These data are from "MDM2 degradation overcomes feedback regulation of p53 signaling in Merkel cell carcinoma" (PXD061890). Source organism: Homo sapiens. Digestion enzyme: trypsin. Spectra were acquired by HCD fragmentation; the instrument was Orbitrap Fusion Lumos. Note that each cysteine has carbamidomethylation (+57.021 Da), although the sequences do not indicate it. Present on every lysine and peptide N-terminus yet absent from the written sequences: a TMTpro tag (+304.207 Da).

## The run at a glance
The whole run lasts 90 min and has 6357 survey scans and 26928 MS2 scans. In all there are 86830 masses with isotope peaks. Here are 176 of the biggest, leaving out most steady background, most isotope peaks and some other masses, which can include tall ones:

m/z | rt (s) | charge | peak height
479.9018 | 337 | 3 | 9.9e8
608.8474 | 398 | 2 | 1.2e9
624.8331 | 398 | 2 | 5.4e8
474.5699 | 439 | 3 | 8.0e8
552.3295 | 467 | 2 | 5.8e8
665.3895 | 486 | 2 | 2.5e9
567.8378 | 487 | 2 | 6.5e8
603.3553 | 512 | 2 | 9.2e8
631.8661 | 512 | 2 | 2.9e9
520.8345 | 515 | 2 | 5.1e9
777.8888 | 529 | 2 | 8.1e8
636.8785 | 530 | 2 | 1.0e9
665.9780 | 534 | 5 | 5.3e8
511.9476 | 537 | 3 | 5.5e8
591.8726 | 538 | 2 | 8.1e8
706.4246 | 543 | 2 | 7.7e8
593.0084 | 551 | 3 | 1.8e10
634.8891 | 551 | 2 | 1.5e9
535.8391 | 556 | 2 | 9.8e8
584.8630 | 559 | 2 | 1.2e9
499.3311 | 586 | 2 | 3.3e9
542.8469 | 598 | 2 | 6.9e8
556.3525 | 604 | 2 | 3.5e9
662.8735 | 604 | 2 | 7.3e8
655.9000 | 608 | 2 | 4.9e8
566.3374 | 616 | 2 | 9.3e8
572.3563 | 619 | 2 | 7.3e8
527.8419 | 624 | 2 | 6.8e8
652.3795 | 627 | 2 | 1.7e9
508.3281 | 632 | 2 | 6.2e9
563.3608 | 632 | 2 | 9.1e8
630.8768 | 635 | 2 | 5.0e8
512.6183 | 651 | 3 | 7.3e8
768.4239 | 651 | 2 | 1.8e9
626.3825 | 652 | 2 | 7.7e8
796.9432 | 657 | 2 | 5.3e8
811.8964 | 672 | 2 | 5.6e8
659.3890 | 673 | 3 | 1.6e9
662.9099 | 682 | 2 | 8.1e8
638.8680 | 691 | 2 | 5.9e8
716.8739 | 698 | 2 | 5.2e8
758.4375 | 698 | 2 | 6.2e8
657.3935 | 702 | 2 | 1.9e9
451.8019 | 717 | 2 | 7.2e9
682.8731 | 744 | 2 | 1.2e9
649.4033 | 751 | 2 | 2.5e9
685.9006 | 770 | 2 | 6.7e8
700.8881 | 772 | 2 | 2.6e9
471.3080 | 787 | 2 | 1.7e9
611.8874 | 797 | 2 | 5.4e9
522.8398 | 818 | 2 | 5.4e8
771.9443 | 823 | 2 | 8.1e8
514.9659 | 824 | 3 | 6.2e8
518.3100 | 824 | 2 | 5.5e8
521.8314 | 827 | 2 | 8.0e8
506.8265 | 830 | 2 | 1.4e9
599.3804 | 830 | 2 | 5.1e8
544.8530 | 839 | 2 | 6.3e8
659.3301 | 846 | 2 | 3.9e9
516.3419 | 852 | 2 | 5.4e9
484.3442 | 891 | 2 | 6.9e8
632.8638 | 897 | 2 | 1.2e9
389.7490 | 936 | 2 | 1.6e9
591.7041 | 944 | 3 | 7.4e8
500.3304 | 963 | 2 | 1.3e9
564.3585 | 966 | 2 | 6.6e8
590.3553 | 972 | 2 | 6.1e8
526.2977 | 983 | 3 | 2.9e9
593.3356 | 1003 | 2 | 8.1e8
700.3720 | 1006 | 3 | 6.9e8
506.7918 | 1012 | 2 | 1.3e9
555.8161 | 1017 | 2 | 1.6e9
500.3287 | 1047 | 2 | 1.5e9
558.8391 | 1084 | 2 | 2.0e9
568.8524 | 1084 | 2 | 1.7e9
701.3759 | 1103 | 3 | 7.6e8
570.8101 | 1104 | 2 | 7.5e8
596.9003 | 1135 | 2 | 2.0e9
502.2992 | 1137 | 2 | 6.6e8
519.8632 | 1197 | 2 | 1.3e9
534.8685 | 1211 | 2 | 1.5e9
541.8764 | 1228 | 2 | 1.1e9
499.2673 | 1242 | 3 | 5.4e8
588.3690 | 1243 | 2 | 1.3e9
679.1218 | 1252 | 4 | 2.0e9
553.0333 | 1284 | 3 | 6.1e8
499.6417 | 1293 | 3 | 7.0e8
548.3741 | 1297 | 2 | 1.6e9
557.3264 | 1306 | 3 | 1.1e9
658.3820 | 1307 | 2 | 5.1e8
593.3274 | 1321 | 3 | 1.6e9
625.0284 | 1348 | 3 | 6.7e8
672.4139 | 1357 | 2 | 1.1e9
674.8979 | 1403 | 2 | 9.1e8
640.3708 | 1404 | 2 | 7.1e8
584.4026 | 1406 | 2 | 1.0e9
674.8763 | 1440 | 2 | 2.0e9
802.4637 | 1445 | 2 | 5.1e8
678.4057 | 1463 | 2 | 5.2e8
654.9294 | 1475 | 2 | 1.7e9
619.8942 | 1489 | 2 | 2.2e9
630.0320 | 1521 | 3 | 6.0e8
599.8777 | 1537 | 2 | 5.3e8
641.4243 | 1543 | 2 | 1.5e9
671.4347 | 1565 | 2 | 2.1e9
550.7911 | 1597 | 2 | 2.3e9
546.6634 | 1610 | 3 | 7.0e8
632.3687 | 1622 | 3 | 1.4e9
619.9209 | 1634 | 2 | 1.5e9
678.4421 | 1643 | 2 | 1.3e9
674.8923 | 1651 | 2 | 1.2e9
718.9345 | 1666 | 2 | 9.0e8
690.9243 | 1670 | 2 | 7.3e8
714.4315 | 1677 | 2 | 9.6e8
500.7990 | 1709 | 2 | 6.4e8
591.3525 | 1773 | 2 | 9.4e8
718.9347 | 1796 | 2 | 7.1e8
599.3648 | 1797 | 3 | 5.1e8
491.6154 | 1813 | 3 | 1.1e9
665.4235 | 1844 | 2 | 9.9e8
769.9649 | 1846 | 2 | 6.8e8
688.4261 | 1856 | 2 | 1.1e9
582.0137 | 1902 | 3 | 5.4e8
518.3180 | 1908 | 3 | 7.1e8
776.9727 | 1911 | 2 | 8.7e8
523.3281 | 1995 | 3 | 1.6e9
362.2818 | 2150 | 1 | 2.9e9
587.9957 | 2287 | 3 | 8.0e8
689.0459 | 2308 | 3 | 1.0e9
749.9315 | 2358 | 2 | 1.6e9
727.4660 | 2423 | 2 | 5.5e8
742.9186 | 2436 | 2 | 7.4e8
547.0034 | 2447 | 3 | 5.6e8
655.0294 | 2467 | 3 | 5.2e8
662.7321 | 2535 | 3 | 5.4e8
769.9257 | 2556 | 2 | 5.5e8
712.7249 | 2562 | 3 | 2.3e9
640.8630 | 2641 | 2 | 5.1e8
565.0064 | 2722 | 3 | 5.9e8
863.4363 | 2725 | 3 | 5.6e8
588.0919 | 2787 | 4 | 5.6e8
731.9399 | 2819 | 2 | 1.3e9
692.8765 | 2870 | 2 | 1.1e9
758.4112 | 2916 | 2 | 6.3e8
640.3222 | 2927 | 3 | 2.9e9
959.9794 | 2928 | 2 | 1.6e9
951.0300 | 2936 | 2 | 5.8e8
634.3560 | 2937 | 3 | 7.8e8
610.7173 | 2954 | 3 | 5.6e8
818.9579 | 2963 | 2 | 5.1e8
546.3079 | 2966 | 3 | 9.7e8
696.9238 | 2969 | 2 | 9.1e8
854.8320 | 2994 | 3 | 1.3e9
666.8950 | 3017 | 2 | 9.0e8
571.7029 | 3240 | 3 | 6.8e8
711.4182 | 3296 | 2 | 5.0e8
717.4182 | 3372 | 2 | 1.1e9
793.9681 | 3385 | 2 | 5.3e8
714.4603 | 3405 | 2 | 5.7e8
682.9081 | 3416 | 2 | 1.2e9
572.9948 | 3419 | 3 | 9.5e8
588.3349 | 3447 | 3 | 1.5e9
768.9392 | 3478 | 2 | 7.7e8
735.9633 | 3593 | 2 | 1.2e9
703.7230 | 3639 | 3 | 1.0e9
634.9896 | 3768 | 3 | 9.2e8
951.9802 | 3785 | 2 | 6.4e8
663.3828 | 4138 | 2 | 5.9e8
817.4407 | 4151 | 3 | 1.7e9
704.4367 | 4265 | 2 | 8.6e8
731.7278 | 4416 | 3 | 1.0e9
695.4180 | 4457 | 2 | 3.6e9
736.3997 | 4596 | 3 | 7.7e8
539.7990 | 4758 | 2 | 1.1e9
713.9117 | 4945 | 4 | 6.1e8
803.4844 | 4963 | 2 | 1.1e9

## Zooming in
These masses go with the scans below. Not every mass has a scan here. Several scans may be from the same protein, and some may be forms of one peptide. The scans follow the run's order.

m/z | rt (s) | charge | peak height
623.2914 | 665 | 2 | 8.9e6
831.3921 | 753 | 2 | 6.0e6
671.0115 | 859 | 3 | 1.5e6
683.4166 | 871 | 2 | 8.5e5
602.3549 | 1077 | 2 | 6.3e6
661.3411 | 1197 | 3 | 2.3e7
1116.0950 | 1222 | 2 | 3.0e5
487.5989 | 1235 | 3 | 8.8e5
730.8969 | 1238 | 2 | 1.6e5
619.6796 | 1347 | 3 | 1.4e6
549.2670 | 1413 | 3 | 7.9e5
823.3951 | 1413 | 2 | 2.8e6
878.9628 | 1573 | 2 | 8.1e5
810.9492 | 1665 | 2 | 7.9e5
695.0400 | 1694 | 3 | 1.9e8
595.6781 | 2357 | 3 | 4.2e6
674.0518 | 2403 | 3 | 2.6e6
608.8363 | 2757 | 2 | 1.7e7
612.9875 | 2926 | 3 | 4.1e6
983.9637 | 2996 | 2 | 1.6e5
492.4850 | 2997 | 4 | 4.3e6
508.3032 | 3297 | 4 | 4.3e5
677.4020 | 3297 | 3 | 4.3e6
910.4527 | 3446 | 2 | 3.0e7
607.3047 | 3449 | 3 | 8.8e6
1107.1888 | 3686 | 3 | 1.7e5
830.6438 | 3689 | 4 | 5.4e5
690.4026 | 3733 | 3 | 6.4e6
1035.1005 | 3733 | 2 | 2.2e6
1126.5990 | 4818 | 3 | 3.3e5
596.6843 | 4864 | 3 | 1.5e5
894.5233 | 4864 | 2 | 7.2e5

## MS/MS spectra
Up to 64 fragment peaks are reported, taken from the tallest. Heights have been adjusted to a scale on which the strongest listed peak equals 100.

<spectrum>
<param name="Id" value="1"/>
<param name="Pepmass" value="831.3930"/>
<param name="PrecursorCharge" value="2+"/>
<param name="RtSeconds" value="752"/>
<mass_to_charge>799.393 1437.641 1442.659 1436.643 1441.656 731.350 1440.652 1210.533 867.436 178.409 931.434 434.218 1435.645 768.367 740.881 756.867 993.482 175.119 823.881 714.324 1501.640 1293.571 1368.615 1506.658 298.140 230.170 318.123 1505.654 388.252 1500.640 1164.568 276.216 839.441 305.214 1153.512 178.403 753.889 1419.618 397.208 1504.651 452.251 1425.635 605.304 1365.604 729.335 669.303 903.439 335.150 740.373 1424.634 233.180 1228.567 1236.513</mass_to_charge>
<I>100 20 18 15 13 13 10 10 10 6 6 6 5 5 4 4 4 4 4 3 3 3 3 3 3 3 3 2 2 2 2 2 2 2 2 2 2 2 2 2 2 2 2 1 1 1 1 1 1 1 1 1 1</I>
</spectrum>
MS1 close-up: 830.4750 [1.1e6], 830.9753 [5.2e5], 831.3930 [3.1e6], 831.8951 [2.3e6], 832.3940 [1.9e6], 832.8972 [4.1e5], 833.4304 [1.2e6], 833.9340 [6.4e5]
Peak assignments: y1 +R at 175.119 | y2 +C at 335.150 | y3 +V at 434.218 | y6 +PAE at 731.350 | y8 +YV at 993.482 | y9 +C at 1153.512 | y10 +G at 1210.533 | b1 +M[+15.9949] at 452.251 | b3 +GC at 669.303 | b5 +YV at 931.434 | b8 +PAE at 1228.567 | y2-NH3 at 318.123 | y6-NH3 at 714.324 | b3-CH4SO at 605.304 | b4-CH4SO at 768.367 | b5-CH4SO at 867.436 | b8-CH4SO at 1164.568 | a5 at 903.439 | precursor-CH4SO 2+ at 799.393 | cleaved tag at 305.214
Putative IDs:
- M[+15.9949]GCYVPAEVCR: 98%
From: DNA mismatch repair protein Msh6 (MSH6, P52701)

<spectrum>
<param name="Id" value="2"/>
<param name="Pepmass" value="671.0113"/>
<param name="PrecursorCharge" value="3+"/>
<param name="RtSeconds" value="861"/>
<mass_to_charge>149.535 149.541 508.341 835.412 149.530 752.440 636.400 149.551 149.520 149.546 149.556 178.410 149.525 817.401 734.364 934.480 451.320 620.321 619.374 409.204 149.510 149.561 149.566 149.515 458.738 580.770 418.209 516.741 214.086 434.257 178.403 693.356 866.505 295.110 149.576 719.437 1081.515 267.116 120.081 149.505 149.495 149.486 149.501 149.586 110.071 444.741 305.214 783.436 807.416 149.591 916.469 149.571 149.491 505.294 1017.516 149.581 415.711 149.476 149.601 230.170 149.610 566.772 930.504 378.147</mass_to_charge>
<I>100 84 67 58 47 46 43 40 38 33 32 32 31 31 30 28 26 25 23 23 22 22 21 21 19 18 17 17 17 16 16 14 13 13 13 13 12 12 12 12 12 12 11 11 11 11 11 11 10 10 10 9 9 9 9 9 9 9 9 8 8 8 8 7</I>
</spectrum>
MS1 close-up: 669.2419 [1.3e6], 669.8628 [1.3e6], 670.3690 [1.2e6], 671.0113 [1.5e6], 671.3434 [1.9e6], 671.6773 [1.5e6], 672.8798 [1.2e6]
Peak assignments: y1 +K at 451.320 | y2 +G at 508.341 | y3 +Q at 636.400 | y4 +M[+15.9949] at 783.436 | y5 +F at 930.504 | b1 +E at 434.257 | b2 +A at 505.294 | b3 +D at 620.321 | b4 +N at 734.364 | b5 +T at 835.412 | b6 +V at 934.480 | b7 +M[+15.9949] at 1081.515 | y3-NH3 at 619.374 | y4-CH4SO at 719.437 | y5-CH4SO at 866.505 | b5-H2O at 817.401 | b6-H2O at 916.469 | b7-CH4SO at 1017.516 | a5 at 807.416 | F immonium at 120.081 | cleaved tag at 305.214
Putative IDs:
- EADNTVM[+15.9949]FM[+15.9949]QGK: 99%
From: Inhibitor of nuclear factor kappa-B kinase subunit alpha (CHUK, O15111)

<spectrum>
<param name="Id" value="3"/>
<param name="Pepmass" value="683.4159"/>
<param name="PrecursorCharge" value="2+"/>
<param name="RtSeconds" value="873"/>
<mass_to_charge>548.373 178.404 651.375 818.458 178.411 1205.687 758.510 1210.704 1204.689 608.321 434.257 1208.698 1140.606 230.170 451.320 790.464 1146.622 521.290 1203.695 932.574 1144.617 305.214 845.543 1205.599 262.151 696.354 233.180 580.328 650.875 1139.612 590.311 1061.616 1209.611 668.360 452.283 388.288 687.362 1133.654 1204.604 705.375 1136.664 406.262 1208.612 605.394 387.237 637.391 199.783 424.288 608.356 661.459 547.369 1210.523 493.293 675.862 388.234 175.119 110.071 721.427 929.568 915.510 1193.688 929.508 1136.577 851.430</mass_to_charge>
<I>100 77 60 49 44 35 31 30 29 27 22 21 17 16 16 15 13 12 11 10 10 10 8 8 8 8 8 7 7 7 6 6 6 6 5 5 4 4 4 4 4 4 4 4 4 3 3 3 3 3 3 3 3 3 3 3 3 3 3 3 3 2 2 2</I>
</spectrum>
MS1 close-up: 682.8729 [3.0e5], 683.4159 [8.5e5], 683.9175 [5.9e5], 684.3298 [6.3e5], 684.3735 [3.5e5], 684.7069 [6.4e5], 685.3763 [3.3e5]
Peak assignments: y1 +K at 451.320 | y2 +P at 548.373 | y3 +L at 661.459 | y4 +P at 758.510 | y5 +S at 845.543 | y6 +S at 932.574 | b1 +E at 434.257 | b2 +S at 521.290 | b3 +S at 608.321 | b4 +P at 705.375 | b5 +L at 818.458 | b6 +P at 915.510 | b3-H2O at 590.311 | b4-H2O at 687.362 | a1 at 406.262 | a2 at 493.293 | a3 at 580.328 | a5 at 790.464 | cleaved tag at 305.214
Putative IDs:
- ESSPLPK: 99%
From: Zinc finger protein 532 (ZNF532, Q9HCE3)

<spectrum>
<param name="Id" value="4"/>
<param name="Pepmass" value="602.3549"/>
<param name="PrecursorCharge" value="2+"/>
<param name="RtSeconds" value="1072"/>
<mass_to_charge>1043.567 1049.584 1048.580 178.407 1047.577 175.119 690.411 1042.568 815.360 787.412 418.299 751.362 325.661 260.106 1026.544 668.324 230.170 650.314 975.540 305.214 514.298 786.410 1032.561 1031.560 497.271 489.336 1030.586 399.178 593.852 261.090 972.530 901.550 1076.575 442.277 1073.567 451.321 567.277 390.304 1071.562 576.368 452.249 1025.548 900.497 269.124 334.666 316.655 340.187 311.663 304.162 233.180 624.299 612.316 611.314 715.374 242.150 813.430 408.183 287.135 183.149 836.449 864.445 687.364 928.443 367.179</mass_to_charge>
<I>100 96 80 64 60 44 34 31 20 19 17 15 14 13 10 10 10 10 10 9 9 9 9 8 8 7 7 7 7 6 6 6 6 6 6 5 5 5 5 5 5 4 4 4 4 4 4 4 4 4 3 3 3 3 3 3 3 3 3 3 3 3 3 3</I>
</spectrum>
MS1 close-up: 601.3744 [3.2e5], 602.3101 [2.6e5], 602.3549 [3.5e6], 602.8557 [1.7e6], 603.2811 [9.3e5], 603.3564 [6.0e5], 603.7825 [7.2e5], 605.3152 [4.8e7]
Peak assignments: y1 +R at 175.119 | y2 +E at 304.162 | y4 +PL at 514.298 | y6 +SN at 715.374 | y7 +A at 786.410 | b1 +I at 418.299 | b2 +A at 489.336 | b3 +S at 576.368 | b4 +N at 690.411 | y2-NH3 at 287.135 | y4-NH3 at 497.271 | y5-NH3 at 611.314 | a1 at 390.304 | cleaved tag at 305.214
Putative IDs:
- IASNPLER: 99%
From: Protein TASOR (TASOR, Q9UK61)

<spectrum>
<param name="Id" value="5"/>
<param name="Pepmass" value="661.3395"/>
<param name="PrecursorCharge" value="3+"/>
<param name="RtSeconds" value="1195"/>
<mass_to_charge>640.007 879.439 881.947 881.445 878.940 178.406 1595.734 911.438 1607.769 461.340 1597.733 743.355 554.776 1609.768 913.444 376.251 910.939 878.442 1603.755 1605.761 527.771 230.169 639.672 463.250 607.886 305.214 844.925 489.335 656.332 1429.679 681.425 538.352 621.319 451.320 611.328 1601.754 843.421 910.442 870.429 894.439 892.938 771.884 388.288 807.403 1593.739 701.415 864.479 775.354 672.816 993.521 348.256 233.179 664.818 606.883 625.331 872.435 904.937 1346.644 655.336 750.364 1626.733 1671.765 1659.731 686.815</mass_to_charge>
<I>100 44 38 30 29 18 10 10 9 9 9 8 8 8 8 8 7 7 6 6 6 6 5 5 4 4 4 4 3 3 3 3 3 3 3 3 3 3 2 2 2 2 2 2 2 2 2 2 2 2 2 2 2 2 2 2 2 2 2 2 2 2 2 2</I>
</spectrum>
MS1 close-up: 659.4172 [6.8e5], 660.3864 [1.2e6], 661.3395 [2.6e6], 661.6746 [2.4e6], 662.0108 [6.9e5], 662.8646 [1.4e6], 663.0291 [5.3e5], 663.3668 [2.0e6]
Peak assignments: y1 +K at 451.320 | y2 +S at 538.352 | y3 +Y at 701.415 | y6 2+ +E[+21.9819]TT at 527.771 | y8 +YE at 1346.644 | b1 +A at 376.251 | b2 +I at 489.335 | y8-H2O 2+ at 664.818 | y9-CH4SO at 1429.679 | b5-CH4SO at 864.479 | a1 at 348.256 | a2 at 461.340 | precursor-CH4SO 3+ at 640.007 | precursor-H2O 3+ at 655.336 | cleaved tag at 305.214
Putative IDs:
- AIM[+15.9949]YEETTYSK with a sodium ion in place of a proton (+21.982 Da); the site is not settled: 40%
- another sequence or form: 60%
From: DNA mismatch repair protein Msh6 (MSH6, P52701), if the peptide is right

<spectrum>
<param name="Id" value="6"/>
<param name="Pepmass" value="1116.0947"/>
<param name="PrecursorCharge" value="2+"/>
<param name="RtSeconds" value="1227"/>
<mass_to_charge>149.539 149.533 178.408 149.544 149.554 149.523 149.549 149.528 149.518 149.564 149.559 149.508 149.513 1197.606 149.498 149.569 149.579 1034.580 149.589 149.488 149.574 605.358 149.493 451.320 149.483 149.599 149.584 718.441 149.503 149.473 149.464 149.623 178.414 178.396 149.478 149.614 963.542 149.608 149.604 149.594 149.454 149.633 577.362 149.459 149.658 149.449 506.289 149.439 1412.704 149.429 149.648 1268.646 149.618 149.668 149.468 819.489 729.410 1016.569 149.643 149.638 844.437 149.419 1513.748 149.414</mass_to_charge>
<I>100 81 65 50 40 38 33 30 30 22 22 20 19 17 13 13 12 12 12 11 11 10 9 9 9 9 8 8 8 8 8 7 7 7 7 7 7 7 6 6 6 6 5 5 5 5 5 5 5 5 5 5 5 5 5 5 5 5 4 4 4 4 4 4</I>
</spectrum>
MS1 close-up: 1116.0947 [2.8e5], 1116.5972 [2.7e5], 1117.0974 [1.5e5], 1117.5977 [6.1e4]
Peak assignments: y1 +K at 451.320 | y3 +YD at 729.410 | y4 +D at 844.437 | y7 +PQQ at 1197.606 | y8 +A at 1268.646 | y10 +GS at 1412.704 | y11 +T at 1513.748 | b2 +SN at 506.289 | b3 +V at 605.358 | b4 +L at 718.441 | b5 +T at 819.489 | b7 +GS at 963.542 | b8 +A at 1034.580 | b8-H2O at 1016.569 | a3 at 577.362
Putative IDs:
- SNVLTGSAPQQDYDK: 90%
From: Zinc finger protein 532 (ZNF532, Q9HCE3)

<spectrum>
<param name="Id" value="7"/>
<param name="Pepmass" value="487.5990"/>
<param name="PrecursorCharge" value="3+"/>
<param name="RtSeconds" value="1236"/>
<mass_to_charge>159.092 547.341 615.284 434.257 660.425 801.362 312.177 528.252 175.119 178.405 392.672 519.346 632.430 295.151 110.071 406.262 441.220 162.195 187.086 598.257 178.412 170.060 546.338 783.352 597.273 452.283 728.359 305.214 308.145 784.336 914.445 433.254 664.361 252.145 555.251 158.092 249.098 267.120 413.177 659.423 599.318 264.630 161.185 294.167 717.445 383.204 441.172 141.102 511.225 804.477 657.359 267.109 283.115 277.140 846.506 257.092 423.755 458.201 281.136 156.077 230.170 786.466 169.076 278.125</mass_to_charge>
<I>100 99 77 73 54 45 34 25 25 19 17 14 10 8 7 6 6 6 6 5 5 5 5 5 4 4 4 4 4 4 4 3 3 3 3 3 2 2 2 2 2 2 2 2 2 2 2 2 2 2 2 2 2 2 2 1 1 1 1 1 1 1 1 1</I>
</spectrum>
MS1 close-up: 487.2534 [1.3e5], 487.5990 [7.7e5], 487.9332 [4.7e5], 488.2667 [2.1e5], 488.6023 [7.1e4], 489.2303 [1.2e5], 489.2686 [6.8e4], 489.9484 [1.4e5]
Peak assignments: y1 +R at 175.119 | y2 +H at 312.177 | y3 +E at 441.220 | y4 +S at 528.252 | y4 2+ at 264.630 | y5 +S at 615.284 | y5 2+ at 308.145 | y6 +W at 801.362 | y7 +L at 914.445 | b1 +E at 434.257 | b2 +L at 547.341 | b3 +L at 660.425 | b4 +W at 846.506 | y1-NH3 at 158.092 | y2-H2O at 294.167 | y2-NH3 at 295.151 | y4-NH3 at 511.225 | y5-H2O at 597.273 | y5-NH3 at 598.257 | y6-H2O at 783.352 | y6-NH3 at 784.336 | y6-NH3 2+ at 392.672 | a1 at 406.262 | a2 at 519.346 | a3 at 632.430 | EH-H2O internal at 249.098 | EH internal at 267.109 | SSEH internal at 441.172 | H immonium at 110.071 | W immonium at 159.092 | cleaved tag at 305.214
Putative IDs:
- ELLWSSEHR: 99%
From: PEX5-related protein (PEX5L, Q8IYB4)

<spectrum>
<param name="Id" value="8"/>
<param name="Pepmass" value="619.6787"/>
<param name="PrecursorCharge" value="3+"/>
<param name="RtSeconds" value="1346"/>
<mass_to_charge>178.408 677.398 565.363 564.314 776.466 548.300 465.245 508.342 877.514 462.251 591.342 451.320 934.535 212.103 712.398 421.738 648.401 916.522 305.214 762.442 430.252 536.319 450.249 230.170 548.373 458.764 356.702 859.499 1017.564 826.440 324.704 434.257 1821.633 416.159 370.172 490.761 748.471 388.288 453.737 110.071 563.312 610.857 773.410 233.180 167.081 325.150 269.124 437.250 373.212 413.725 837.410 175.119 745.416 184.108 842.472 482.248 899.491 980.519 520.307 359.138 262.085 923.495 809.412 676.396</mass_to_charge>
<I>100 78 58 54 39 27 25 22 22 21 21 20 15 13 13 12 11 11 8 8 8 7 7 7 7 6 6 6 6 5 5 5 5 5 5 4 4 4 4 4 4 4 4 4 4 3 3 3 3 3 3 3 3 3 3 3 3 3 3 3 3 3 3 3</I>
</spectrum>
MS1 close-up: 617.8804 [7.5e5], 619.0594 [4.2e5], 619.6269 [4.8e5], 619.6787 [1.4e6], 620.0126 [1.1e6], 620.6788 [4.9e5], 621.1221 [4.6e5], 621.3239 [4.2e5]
Peak assignments: y1 +K at 451.320 | y2 +G at 508.342 | y3 +G at 565.363 | y4 +M[+15.9949] at 712.398 | y4 2+ at 356.702 | y5 +N at 826.440 | y5 2+ at 413.725 | y6 +P at 923.495 | y6 2+ at 462.251 | y7 +G at 980.519 | y7 2+ at 490.761 | b1 +C at 465.245 | b2 +V at 564.314 | b3 +L at 677.398 | b4 +V at 776.466 | b5 +T at 877.514 | b6 +G at 934.535 | y4-CH4SO at 648.401 | y4-CH4SO 2+ at 324.704 | y5-CH4SO at 762.442 | y5-NH3 at 809.412 | y6-CH4SO 2+ at 430.252 | y6-NH3 2+ at 453.737 | y7-CH4SO 2+ at 458.764 | y7-NH3 2+ at 482.248 | y8-CH4SO at 1017.564 | b5-H2O at 859.499 | b6-H2O at 916.522 | a1 at 437.250 | a2 at 536.319 | a4 at 748.471 | PN-CO internal at 184.108 | PN internal at 212.103 | NM[+15.9949] internal at 262.085 | GPN internal at 269.124 | PNM[+15.9949] internal at 359.138 | TGPN internal at 370.172 | GPNM[+15.9949] internal at 416.159 | cleaved tag at 305.214
Putative IDs:
- CVLVTGPNM[+15.9949]GGK: 99%
From: DNA mismatch repair protein Msh6 (MSH6, P52701)

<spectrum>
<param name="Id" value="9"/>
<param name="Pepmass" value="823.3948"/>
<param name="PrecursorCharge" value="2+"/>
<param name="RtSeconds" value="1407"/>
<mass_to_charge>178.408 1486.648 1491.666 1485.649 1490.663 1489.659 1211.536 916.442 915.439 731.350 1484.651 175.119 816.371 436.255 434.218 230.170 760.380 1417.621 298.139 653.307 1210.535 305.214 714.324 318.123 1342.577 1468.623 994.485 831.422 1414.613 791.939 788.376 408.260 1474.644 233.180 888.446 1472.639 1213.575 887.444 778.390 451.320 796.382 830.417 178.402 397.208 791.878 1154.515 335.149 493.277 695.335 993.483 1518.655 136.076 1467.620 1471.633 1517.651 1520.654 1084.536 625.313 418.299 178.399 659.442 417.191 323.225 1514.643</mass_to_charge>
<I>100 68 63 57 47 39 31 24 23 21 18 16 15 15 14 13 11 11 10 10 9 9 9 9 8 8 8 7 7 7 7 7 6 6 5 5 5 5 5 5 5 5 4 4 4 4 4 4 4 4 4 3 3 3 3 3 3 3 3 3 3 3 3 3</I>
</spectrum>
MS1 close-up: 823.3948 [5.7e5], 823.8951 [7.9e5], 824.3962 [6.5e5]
Compared with scan 1, this peptide measures about 16.00 Da lighter. The peaks in common include that scan's y1, y2, y3, y6, y8 and y10. Shifted by that mass: scan 1's b1 to 436.255, b3 to 653.307, b5 to 915.439.
Peak assignments: y1 +R at 175.119 | y2 +C at 335.149 | y3 +V at 434.218 | y6 +PAE at 731.350 | y7 +V at 830.417 | y8 +Y at 993.483 | y10 +GC at 1210.535 | b1 +M at 436.255 | b2 +G at 493.277 | b3 +C at 653.307 | b4 +Y at 816.371 | b5 +V at 915.439 | y2-NH3 at 318.123 | y3-NH3 at 417.191 | y6-NH3 at 714.324 | b6-H2O at 994.485 | a1 at 408.260 | a3 at 625.313 | a4 at 788.376 | a5 at 887.444 | PAE internal at 298.139 | VPAE internal at 397.208 | Y immonium at 136.076 | cleaved tag at 305.214 | a5 iso1 at 888.446 | b5 iso1 at 916.442
Putative IDs:
- MGCYVPAEVCR: 99%
From: DNA mismatch repair protein Msh6 (MSH6, P52701)

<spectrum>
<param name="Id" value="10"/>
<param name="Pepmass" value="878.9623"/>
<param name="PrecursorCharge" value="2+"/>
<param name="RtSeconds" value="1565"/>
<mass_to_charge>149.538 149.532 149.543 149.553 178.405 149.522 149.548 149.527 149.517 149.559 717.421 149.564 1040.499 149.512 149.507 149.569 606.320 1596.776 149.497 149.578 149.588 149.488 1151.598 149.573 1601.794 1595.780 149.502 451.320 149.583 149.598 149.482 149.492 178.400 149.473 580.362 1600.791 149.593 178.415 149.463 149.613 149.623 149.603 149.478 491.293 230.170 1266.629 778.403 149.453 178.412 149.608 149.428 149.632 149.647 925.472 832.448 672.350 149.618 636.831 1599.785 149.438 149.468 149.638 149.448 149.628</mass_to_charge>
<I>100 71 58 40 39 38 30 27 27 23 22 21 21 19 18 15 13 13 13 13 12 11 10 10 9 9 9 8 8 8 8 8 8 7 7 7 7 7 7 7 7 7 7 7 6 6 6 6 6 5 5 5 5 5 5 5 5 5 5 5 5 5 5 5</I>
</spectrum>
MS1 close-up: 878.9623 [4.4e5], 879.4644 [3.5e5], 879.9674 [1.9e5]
Peak assignments: y1 +K at 451.320 | y2 +E at 580.362 | y3 +H at 717.421 | y4 +D at 832.448 | y7 +TAF at 1151.598 | y8 +D at 1266.629 | b1 +W at 491.293 | b2 +D at 606.320 | b4 +TA at 778.403 | b5 +F at 925.472 | b6 +D at 1040.499
Putative IDs:
- WDTAFDHEK: 90%
From: DNA mismatch repair protein Msh6 (MSH6, P52701)

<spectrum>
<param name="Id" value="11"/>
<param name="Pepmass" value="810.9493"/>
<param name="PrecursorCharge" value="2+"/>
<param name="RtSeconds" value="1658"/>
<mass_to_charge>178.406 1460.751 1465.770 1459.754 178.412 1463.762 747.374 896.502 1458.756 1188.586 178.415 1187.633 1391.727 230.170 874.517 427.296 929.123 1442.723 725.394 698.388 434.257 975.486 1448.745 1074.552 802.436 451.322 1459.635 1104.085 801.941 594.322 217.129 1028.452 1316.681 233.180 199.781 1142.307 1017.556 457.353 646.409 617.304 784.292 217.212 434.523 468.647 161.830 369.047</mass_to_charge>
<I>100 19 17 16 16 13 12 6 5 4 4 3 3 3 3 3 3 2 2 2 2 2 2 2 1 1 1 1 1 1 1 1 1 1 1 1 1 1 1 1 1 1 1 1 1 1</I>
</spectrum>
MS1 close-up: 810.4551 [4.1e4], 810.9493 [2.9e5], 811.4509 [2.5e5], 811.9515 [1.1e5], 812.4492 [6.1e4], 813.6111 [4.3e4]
Peak assignments: y1 +K at 451.322 | y3 +NC at 725.394 | y5 +LD[+21.9819] at 975.486 | y6 +V at 1074.552 | y7 +L at 1187.633 | y7 2+ at 594.322 | b1 +E at 434.257 | b3 +LV at 646.409 | b5 +LD[+21.9819] at 896.502 | precursor-H2O 2+ at 801.941 | precursor-NH3 2+ at 802.436
Putative IDs:
- ELVLDNCK and a sodium ion in place of a proton (+21.982 Da), position not fixed by the fragments: 40%
- another sequence or form: 60%
From: Acidic leucine-rich nuclear phosphoprotein 32 family member B (ANP32B, Q92688), if the peptide is right

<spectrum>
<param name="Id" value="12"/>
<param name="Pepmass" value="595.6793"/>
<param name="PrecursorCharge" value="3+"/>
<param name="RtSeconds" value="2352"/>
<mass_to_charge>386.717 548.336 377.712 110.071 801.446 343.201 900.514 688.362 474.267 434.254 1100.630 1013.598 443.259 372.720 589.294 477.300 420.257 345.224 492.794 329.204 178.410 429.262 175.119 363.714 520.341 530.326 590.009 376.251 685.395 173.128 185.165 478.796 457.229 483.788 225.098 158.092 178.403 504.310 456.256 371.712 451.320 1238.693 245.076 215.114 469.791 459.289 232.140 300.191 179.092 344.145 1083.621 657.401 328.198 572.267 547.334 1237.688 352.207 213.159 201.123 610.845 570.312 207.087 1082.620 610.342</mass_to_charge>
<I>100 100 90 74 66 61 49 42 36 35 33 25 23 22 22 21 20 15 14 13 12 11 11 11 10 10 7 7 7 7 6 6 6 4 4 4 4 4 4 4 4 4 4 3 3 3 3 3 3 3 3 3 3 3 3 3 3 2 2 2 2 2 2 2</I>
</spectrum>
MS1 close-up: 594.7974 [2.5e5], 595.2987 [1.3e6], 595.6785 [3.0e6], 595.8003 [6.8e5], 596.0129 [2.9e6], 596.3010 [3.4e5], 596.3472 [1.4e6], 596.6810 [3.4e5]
Peak assignments: y1 +R at 175.119 | y2 +G at 232.140 | y3 +L at 345.224 | y4 +E at 474.267 | y5 +D at 589.294 | y6 +V at 688.362 | y7 +L at 801.446 | y8 +V at 900.514 | y9 +L at 1013.598 | y10 +S at 1100.630 | y11 +H at 1237.688 | b1 +A at 376.251 | b2 +T at 477.300 | b3 +A at 548.336 | b4 +H at 685.395 | b4 2+ at 343.201 | b5 2+ +S at 386.717 | b6 2+ +L at 443.259 | b7 2+ +V at 492.794 | y1-NH3 at 158.092 | y2-NH3 at 215.114 | y3-NH3 at 328.198 | y4-H2O at 456.256 | y5-NH3 at 572.267 | y10-H2O at 1082.620 | y11-H2O 2+ at 610.342 | b2-H2O at 459.289 | b3-H2O at 530.326 | b5-H2O 2+ at 377.712 | b6-H2O 2+ at 434.254 | b7-H2O 2+ at 483.788 | a3 at 520.341 | a4 at 657.401 | SL-CO internal at 173.128 | LV-CO internal at 185.165 | SL internal at 201.123 | HS-H2O internal at 207.087 | LV internal at 213.159 | HS internal at 225.098 | DE internal at 245.076 | SLV internal at 300.191 | VDE internal at 344.145 | LVDE internal at 457.229 | H immonium at 110.071 | y11-H2O 2+ iso1 at 610.845 | y11 iso1 at 1238.693
Putative IDs:
- ATAHSLVLVDELGR: 99%
From: DNA mismatch repair protein Msh6 (MSH6, P52701)

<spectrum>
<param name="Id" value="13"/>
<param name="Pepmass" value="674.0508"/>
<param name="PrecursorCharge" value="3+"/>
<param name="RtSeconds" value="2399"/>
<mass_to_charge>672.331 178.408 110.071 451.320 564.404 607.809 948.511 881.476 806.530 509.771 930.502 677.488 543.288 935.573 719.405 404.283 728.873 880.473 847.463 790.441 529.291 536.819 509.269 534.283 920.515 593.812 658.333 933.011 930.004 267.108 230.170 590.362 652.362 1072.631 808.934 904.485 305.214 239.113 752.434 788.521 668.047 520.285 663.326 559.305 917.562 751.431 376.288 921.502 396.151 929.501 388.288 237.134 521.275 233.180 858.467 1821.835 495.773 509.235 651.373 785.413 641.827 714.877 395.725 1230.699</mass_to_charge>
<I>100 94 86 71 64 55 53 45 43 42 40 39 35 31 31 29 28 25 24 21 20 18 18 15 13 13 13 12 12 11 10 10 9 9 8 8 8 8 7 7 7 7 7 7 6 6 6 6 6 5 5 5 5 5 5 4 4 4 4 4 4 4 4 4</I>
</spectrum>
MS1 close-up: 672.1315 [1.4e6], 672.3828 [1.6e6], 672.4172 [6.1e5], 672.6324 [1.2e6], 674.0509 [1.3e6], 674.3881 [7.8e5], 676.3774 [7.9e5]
Peak assignments: y1 +K at 451.320 | y2 +L at 564.404 | y3 +L at 677.488 | y4 +E at 806.530 | y5 +E at 935.573 | y6 +H at 1072.631 | y6 2+ at 536.819 | y8 +GT at 1230.699 | y9 2+ +A at 651.373 | y11 2+ +WE at 808.934 | b1 +V at 404.283 | b2 +W at 590.362 | b3 +E at 719.405 | b4 +A at 790.441 | b5 +G at 847.463 | b6 +T at 948.511 | b7 2+ +H at 543.288 | b8 2+ +E at 607.809 | b9 2+ +E at 672.331 | b10 2+ +L at 728.873 | b11 2+ +L at 785.413 | y4-H2O at 788.521 | y5-H2O at 917.562 | b6-H2O at 930.502 | b7-H2O 2+ at 534.283 | b9-H2O 2+ at 663.326 | a1 at 376.288 | a6 at 920.515 | precursor-H2O 3+ at 668.047 | TH internal at 239.113 | HE internal at 267.108 | HEE internal at 396.151 | HEEL internal at 509.235 | H immonium at 110.071 | cleaved tag at 305.214
Putative IDs:
- VWEAGTHEELLK: 99%
From: Mitochondrial potassium channel ATP-binding subunit (ABCB8, Q9NUT2)

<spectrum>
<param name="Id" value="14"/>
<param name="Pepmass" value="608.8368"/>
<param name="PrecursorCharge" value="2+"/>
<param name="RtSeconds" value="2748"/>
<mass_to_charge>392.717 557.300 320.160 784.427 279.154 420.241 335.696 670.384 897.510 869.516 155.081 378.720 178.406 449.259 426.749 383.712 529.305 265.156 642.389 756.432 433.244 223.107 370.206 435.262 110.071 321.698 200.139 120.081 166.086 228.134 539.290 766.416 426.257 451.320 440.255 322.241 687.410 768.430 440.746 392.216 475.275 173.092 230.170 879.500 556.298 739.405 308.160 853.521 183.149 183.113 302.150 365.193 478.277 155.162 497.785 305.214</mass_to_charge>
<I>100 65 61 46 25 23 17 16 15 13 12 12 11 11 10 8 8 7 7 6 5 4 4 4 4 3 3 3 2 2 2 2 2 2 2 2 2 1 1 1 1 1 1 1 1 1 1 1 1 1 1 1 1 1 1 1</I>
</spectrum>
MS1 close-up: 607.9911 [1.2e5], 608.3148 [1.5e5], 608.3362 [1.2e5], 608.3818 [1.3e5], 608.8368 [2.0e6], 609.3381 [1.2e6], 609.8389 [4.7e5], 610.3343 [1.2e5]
Peak assignments: y1 +F at 166.086 | y2 +G at 223.107 | y3 +P at 320.160 | y4 +L at 433.244 | b1 +D at 420.241 | b2 +H at 557.300 | b3 +I at 670.384 | b4 +N at 784.427 | b4 2+ at 392.717 | b5 +L at 897.510 | b5 2+ at 449.259 | b6 2+ +P at 497.785 | y3-H2O at 302.150 | b2-H2O at 539.290 | b4-H2O at 766.416 | b4-H2O 2+ at 383.712 | b5-H2O at 879.500 | b5-H2O 2+ at 440.255 | b5-NH3 2+ at 440.746 | a2 at 529.305 | a3 at 642.389 | a4 at 756.432 | a5 at 869.516 | PG internal at 155.081 | IN-CO internal at 200.139 | IN internal at 228.134 | HIN internal at 365.193 | HINL internal at 478.277 | H immonium at 110.071 | F immonium at 120.081 | cleaved tag at 305.214
Putative IDs:
- DHINLPGF: 99%
From: Purine nucleoside phosphorylase (PNP, P00491)

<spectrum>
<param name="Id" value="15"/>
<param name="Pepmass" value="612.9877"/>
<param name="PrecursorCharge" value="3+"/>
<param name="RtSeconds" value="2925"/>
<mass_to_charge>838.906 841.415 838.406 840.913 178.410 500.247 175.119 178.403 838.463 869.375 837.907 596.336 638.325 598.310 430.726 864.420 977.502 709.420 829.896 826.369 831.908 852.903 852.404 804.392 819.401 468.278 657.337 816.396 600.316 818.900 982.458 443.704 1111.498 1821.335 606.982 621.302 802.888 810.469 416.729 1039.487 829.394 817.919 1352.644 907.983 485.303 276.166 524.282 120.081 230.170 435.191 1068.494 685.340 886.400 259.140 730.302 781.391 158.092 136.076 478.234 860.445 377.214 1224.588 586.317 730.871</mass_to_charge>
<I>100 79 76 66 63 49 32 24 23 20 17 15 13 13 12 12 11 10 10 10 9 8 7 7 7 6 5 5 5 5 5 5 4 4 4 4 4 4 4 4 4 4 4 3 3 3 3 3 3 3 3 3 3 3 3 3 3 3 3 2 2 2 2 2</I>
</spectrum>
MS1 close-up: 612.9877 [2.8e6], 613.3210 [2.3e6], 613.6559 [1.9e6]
Peak assignments: y1 +R at 175.119 | y2 +T at 276.166 | y3 +T at 377.214 | y4 +F at 524.282 | y5 +N at 638.325 | y7 +PE[+21.9819] at 886.400 | y7 2+ at 443.704 | y8 2+ +I at 500.247 | y11 2+ +QLE at 685.340 | b1 +Y at 468.278 | b2 +Q at 596.336 | b3 +L at 709.420 | b4 +E at 838.463 | y1-NH3 at 158.092 | y2-NH3 at 259.140 | y7-NH3 at 869.375 | y7-NH3 2+ at 435.191 | y8-NH3 at 982.458 | y9-NH3 at 1111.498 | y10-NH3 at 1224.588 | y11-NH3 at 1352.644 | a4 at 810.469 | precursor-H2O 3+ at 606.982 | F immonium at 120.081 | Y immonium at 136.076
Putative IDs:
- YQLEIPENFTTR + a sodium ion in place of a proton (+21.982 Da) (site open): 90%
From: DNA mismatch repair protein Msh6 (MSH6, P52701)

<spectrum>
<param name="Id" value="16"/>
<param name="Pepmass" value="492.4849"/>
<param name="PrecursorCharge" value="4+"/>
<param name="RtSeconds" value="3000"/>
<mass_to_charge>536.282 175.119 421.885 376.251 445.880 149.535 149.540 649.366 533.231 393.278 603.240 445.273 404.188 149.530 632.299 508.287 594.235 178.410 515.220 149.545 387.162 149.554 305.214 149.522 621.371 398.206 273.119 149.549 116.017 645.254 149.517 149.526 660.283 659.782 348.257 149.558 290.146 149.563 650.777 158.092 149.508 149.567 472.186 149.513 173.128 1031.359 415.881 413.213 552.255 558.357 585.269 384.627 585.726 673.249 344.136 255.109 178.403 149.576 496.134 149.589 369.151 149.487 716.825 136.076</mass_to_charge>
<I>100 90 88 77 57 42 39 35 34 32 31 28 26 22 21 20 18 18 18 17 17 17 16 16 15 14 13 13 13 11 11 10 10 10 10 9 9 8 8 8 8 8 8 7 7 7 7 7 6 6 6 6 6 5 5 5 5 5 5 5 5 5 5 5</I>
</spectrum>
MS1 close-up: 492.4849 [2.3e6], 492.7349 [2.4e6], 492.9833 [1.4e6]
Peak assignments: y1 +R at 175.119 | y2 +D at 290.146 | y3 +N at 404.188 | y4 +E at 533.231 | y5 +V at 632.299 | y10 2+ at 603.240 | y11 2+ +I at 659.782 | b1 +A at 376.251 | b2 +C at 536.282 | b3 +L at 649.366 | y1-NH3 at 158.092 | y2-NH3 at 273.119 | y3-NH3 at 387.162 | y4-H2O at 515.220 | y6-NH3 2+ at 384.627 | y10-H2O 2+ at 594.235 | y11-H2O 2+ at 650.777 | a1 at 348.257 | a2 at 508.287 | a3 at 621.371 | D[+37.9469]VEN internal at 496.134 | Y immonium at 136.076 | cleaved tag at 305.214 | y11 2+ iso1 at 660.283
Putative IDs:
- ACLISLGYDVENDR with a calcium ion in place of two protons (+37.947 Da); the site is not settled: 90%
From: Alpha-actinin-4 (ACTN4, O43707)

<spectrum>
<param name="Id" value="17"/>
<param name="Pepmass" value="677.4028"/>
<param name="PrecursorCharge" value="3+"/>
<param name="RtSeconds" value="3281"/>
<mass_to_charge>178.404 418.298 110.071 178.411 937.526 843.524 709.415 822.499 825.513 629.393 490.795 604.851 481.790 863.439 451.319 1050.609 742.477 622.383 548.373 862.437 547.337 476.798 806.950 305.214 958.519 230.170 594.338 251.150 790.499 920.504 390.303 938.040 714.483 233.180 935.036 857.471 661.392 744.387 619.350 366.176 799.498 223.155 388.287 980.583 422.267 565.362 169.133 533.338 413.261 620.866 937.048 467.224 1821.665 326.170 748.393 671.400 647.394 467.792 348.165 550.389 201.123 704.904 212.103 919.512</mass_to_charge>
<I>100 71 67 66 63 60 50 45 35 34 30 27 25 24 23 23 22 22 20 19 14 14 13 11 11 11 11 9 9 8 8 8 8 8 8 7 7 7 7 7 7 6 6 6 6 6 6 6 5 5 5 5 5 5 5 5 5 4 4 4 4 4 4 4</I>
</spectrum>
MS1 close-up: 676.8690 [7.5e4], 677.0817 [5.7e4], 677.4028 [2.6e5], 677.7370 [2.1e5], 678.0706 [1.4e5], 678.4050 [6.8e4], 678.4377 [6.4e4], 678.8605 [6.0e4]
Peak assignments: y1 +K at 451.319 | y2 +N at 565.362 | y3 +G at 622.383 | y4 +S at 709.415 | y5 +L at 822.499 | y6 +N[+0.9840] at 937.526 | y7 +L at 1050.609 | y8 2+ +H at 594.338 | y12 2+ at 806.950 | b1 +L at 418.298 | b3 +PN at 629.393 | b4 +L at 742.477 | b5 +T at 843.524 | b6 +H at 980.583 | b6 2+ at 490.795 | b7 2+ +L at 547.337 | b8 2+ +N[+0.9840] at 604.851 | b9 2+ +L at 661.392 | b10 2+ +S at 704.904 | y6-H2O at 919.512 | y6-NH3 at 920.504 | b5-H2O at 825.513 | b6-H2O 2+ at 481.790 | a1 at 390.303 | a4 at 714.483 | precursor-H2O 3+ at 671.400 | LS internal at 201.123 | PN internal at 212.103 | HL-CO internal at 223.155 | HL internal at 251.150 | HLN[+0.9840] internal at 366.176 | THLN[+0.9840] internal at 467.224 | H immonium at 110.071 | cleaved tag at 305.214
Putative IDs:
- LPNLTHLN[+0.9840]LSGNK: 99%
From: Acidic leucine-rich nuclear phosphoprotein 32 family member B (ANP32B, Q92688)

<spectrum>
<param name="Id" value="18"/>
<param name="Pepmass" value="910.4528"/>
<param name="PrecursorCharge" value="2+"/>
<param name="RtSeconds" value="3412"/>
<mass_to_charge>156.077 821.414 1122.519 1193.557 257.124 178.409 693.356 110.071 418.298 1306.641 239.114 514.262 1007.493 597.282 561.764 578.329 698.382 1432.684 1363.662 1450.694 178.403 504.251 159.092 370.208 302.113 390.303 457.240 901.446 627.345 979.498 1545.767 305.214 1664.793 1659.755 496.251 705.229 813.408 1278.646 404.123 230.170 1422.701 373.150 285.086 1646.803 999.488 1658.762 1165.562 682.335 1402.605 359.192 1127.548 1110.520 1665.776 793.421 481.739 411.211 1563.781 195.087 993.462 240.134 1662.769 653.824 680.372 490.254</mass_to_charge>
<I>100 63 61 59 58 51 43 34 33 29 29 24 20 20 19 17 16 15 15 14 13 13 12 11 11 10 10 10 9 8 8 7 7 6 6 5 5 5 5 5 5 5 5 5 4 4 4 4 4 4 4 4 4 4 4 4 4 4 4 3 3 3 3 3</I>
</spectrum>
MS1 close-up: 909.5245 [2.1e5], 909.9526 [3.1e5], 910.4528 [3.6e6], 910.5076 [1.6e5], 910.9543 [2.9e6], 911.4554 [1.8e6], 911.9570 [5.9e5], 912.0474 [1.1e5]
Peak assignments: y1 +H at 156.077 | y2 +T at 257.124 | y3 +L at 370.208 | y4 +S at 457.240 | y5 +G at 514.262 | y6 +L at 627.345 | y7 +A at 698.382 | y8 +D at 813.408 | y9 +W at 999.488 | y10 +Q at 1127.548 | y12 +CD at 1402.605 | b1 +I at 418.298 | b2 +C at 578.329 | b3 +D at 693.356 | b4 +Q at 821.414 | b5 +W at 1007.493 | b6 +D at 1122.519 | b7 +A at 1193.557 | b8 +L at 1306.641 | b9 +G at 1363.662 | b10 +S at 1450.694 | b11 +L at 1563.781 | y2-H2O at 239.114 | y5-H2O at 496.251 | y7-H2O at 680.372 | y10-NH3 at 1110.520 | b10-H2O at 1432.684 | b11-H2O at 1545.767 | b12-H2O at 1646.803 | a1 at 390.303 | a4 at 793.421 | a5 at 979.498 | a7 at 1165.562 | a8 at 1278.646 | a10 at 1422.701 | precursor-H2O 2+ at 901.446 | WD internal at 302.113 | GSLT internal at 359.192 | WDA internal at 373.150 | CDQ internal at 404.123 | H immonium at 110.071 | W immonium at 159.092 | cleaved tag at 305.214
Putative IDs:
- ICDQWDALGSLTH: 99%
From: Alpha-actinin-4 (ACTN4, O43707)

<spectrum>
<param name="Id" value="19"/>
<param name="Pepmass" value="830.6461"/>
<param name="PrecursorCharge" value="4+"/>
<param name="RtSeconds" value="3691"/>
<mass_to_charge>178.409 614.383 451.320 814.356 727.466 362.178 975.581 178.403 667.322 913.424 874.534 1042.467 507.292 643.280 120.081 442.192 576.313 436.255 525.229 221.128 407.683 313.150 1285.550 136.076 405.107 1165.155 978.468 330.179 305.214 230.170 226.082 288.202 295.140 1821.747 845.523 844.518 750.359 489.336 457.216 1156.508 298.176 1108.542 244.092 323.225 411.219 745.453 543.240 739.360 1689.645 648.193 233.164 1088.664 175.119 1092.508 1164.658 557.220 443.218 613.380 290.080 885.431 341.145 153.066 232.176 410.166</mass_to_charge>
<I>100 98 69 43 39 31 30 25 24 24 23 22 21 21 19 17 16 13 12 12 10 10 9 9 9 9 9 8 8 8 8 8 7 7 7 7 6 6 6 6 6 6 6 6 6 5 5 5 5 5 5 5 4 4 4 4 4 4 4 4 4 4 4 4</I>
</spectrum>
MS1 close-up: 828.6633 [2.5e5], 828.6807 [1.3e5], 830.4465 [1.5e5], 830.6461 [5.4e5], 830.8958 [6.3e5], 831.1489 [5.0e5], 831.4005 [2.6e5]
Peak assignments: y1 +K at 451.320 | y2 +Y at 614.383 | y3 +L at 727.466 | y4 +F at 874.534 | y5 +T at 975.581 | y6 +I at 1088.664 | b1 +M at 436.255 | b2 +A at 507.292 | b3 +C at 667.322 | b4 +M[+15.9949] at 814.356 | b5 +V at 913.424 | b6 +E at 1042.467 | b7 +N at 1156.508 | b8 +E at 1285.550 | b11 +CED at 1689.645 | b4-CH4SO at 750.359 | b6-CH4SO at 978.468 | b7-CH4SO at 1092.508 | a5 at 885.431 | EN-H2O internal at 226.082 | EN internal at 244.092 | EC internal at 290.080 | PSQ-H2O internal at 295.140 | PSQ internal at 313.150 | CED internal at 405.107 | PSQE internal at 442.192 | PSQET internal at 543.240 | F immonium at 120.081 | Y immonium at 136.076 | cleaved tag at 305.214
Putative IDs:
- MACM[+15.9949]VENECEDPSQETITFLYK: 99%
From: DNA mismatch repair protein Msh6 (MSH6, P52701)

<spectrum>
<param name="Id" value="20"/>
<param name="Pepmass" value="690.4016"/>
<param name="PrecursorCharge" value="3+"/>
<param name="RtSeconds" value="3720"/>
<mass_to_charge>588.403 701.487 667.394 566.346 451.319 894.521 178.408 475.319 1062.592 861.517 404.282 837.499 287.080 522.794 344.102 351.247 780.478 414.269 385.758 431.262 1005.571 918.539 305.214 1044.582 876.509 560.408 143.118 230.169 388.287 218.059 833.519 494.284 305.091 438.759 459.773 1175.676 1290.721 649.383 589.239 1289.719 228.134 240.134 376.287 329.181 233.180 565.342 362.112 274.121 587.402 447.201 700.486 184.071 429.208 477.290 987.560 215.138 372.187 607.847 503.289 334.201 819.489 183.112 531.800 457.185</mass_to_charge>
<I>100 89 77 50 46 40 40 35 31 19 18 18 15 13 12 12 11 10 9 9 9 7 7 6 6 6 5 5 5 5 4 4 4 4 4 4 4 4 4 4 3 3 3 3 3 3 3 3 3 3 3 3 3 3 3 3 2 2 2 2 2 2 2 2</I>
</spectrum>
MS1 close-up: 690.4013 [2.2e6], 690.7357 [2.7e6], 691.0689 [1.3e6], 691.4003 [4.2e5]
Peak assignments: y1 +K at 451.319 | y2 +D at 566.346 | y3 +T at 667.394 | y3 2+ at 334.201 | y4 +L at 780.478 | y5 +G at 837.499 | y6 +G at 894.521 | b1 +V at 404.282 | b2 +A at 475.319 | b3 +I at 588.403 | b4 +I at 701.487 | b5 +C at 861.517 | b6 +G at 918.539 | b7 +S at 1005.571 | b8 +G at 1062.592 | b9 +L at 1175.676 | b11 +GG at 1289.719 | y3-H2O at 649.383 | y5-H2O at 819.489 | y6-H2O at 876.509 | y6-H2O 2+ at 438.759 | b7-H2O at 987.560 | b8-H2O at 1044.582 | a1 at 376.287 | a3 at 560.408 | a5 at 833.519 | LT internal at 215.138 | CG internal at 218.059 | GLG internal at 228.134 | IC internal at 274.121 | CGS-H2O internal at 287.080 | CGS internal at 305.091 | GGLT internal at 329.181 | CGSG internal at 362.112 | cleaved tag at 305.214 | b11 iso1 at 1290.721
Putative IDs:
- VAIICGSGLGGLTDK: 99%
From: Purine nucleoside phosphorylase (PNP, P00491)

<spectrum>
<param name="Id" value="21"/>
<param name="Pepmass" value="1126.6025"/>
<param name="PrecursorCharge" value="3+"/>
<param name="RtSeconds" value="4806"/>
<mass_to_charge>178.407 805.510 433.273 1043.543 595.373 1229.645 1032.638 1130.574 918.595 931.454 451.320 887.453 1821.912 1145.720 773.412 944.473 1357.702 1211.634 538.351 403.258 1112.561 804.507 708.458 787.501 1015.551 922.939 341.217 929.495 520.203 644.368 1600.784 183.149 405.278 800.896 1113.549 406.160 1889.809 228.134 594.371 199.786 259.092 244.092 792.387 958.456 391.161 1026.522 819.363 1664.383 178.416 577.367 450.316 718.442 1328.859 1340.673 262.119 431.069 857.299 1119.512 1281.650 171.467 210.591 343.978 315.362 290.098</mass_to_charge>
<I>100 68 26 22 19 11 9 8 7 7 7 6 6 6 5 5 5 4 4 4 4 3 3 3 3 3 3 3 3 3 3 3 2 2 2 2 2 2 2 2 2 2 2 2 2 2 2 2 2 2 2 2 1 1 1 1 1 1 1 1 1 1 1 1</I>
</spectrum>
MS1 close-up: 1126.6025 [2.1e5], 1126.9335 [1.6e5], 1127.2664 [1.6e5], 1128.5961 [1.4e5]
Peak assignments: y1 +K at 451.320 | y2 +S at 538.351 | y3 +G at 595.373 | y4 +I at 708.458 | y5 +P at 805.510 | y5 2+ at 403.258 | y6 +L at 918.595 | y7 +N at 1032.638 | y8 +I at 1145.720 | b1 +Q at 433.273 | b3 +PN at 644.368 | b4 +E at 773.412 | b5 +N at 887.453 | b6 +G at 944.473 | b7 +V at 1043.543 | b8 +S at 1130.574 | b9 +V at 1229.645 | b10 +Q at 1357.702 | b12 +NE at 1600.784 | y3-H2O at 577.367 | y5-H2O at 787.501 | b7-NH3 at 1026.522 | b8-H2O at 1112.561 | b8-NH3 at 1113.549 | b9-H2O at 1211.634 | b10-NH3 at 1340.673 | a1 at 405.278 | a7 at 1015.551 | VQ internal at 228.134 | NE internal at 244.092 | EE internal at 259.092 | NF internal at 262.119 | IIN internal at 341.217 | ENF internal at 391.161 | FEE internal at 406.160 | ENFE internal at 520.203
Putative IDs:
- QPNENGVSVQNENFEEIINLPIGSK: 99%
From: Ensconsin (MAP7, Q14244)

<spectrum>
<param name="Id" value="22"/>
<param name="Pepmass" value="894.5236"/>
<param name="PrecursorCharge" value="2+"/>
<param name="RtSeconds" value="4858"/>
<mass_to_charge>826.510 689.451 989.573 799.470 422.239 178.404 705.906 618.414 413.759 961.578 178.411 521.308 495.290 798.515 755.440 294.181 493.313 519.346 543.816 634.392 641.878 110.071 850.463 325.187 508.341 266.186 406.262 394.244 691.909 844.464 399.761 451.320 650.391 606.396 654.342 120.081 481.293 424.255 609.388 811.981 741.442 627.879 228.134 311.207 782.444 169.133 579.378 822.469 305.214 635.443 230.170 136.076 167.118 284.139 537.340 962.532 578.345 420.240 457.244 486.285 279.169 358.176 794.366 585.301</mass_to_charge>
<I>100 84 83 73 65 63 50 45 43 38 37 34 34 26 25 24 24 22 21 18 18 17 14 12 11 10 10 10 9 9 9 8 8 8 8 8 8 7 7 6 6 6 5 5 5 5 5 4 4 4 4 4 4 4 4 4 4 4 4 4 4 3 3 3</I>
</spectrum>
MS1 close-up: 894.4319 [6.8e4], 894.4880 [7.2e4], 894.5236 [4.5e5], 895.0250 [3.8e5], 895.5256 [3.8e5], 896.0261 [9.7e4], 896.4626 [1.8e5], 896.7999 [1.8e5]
Peak assignments: y2 +LF at 279.169 | y7 at 799.470 | y8 +Y at 962.532 | b1 +T at 406.262 | b2 +L at 519.346 | b3 +V at 618.414 | b4 +A at 689.451 | b5 +H at 826.510 | b6 +Y at 989.573 | b6 2+ at 495.290 | b7 2+ +P at 543.816 | b9 2+ +PV at 641.878 | b10 2+ +Q at 705.906 | b11 2+ +V at 755.440 | b12 2+ +L at 811.981 | y7-NH3 at 782.444 | b6-H2O 2+ at 486.285 | a5 at 798.515 | a6 at 961.578 | VQ internal at 228.134 | PPV internal at 294.181 | PVQ internal at 325.187 | YPP internal at 358.176 | PPVQ internal at 422.239 | PVQV internal at 424.255 | YPPV internal at 457.244 | PPVQV internal at 521.308 | PVQVL internal at 537.340 | PPVQVL internal at 634.392 | H immonium at 110.071 | F immonium at 120.081 | Y immonium at 136.076 | cleaved tag at 305.214
Putative IDs:
- TLVAHYPPVQVLF: 99%
From: DNA mismatch repair protein Msh6 (MSH6, P52701)

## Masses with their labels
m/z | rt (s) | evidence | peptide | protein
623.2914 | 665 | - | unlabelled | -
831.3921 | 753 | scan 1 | M[+15.9949]GCYVPAEVCR | MSH6
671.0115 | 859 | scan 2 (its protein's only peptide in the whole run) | EADNTVM[+15.9949]FM[+15.9949]QGK | CHUK (rests on one peptide)
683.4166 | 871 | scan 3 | ESSPLPK | ZNF532
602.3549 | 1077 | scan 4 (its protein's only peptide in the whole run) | IASNPLER | TASOR (rests on one peptide)
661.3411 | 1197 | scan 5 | AIM[+15.9949]YEETTYSK with a sodium ion in place of a proton (+21.982 Da); the site is not settled (only a guess) | MSH6, if the peptide is right
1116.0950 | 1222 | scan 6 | SNVLTGSAPQQDYDK | ZNF532
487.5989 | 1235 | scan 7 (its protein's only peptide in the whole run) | ELLWSSEHR | PEX5L (rests on one peptide)
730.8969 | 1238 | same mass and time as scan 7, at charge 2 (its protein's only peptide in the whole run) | ELLWSSEHR | PEX5L (rests on one peptide)
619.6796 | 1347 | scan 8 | CVLVTGPNM[+15.9949]GGK | MSH6
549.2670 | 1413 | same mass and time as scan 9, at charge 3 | MGCYVPAEVCR | MSH6
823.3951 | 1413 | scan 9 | MGCYVPAEVCR | MSH6
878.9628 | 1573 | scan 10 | WDTAFDHEK | MSH6
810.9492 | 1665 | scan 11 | ELVLDNCK with a sodium ion in place of a proton (+21.982 Da); the site is not settled (only a guess) | ANP32B, if the peptide is right
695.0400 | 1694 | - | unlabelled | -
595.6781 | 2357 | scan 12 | ATAHSLVLVDELGR | MSH6
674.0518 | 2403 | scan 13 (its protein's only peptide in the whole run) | VWEAGTHEELLK | ABCB8 (rests on one peptide)
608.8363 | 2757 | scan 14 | DHINLPGF | PNP
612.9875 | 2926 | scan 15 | YQLEIPENFTTR with a sodium ion in place of a proton (+21.982 Da); the site is not settled | MSH6
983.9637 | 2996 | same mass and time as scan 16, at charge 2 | ACLISLGYDVENDR with a calcium ion in place of two protons (+37.947 Da) (unlocalised) | ACTN4
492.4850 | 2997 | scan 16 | ACLISLGYDVENDR with a calcium ion in place of two protons (+37.947 Da) (unlocalised) | ACTN4
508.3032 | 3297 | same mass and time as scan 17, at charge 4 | LPNLTHLN[+0.9840]LSGNK | ANP32B
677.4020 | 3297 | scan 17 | LPNLTHLN[+0.9840]LSGNK | ANP32B
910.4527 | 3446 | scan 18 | ICDQWDALGSLTH | ACTN4
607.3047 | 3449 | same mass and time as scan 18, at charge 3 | ICDQWDALGSLTH | ACTN4
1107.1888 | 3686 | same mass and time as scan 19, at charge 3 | MACM[+15.9949]VENECEDPSQETITFLYK | MSH6
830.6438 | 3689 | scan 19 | MACM[+15.9949]VENECEDPSQETITFLYK | MSH6
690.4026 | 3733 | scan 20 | VAIICGSGLGGLTDK | PNP
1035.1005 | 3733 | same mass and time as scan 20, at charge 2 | VAIICGSGLGGLTDK | PNP
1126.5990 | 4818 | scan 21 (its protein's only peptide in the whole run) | QPNENGVSVQNENFEEIINLPIGSK | MAP7 (rests on one peptide)
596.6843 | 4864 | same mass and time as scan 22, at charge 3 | TLVAHYPPVQVLF | MSH6
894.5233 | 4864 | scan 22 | TLVAHYPPVQVLF | MSH6

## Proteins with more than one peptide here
- Scans 1, 8, 9, 10, 12, 15, 19 and 22: 7 peptides of DNA mismatch repair protein Msh6 (MSH6, P52701). These scans cover residues 584-596, 912-920, 977-988, 1129-1140, 1156-1166, 1204-1217 and 1267-1288 of its 1360 residues. Scan 5 may belong here too.
- Scans 3 and 6: 2 peptides of Zinc finger protein 532 (ZNF532, Q9HCE3). These scans cover residues 161-175 and 296-302 of its 1301 residues.
- Scans 14 and 20: 2 peptides of Purine nucleoside phosphorylase (PNP, P00491). These scans cover residues 27-41 and 134-141 of its 289 residues.
- Scans 16 and 18: 2 peptides of Alpha-actinin-4 (ACTN4, O43707). These scans cover residues 498-510 and 792-805 of its 911 residues.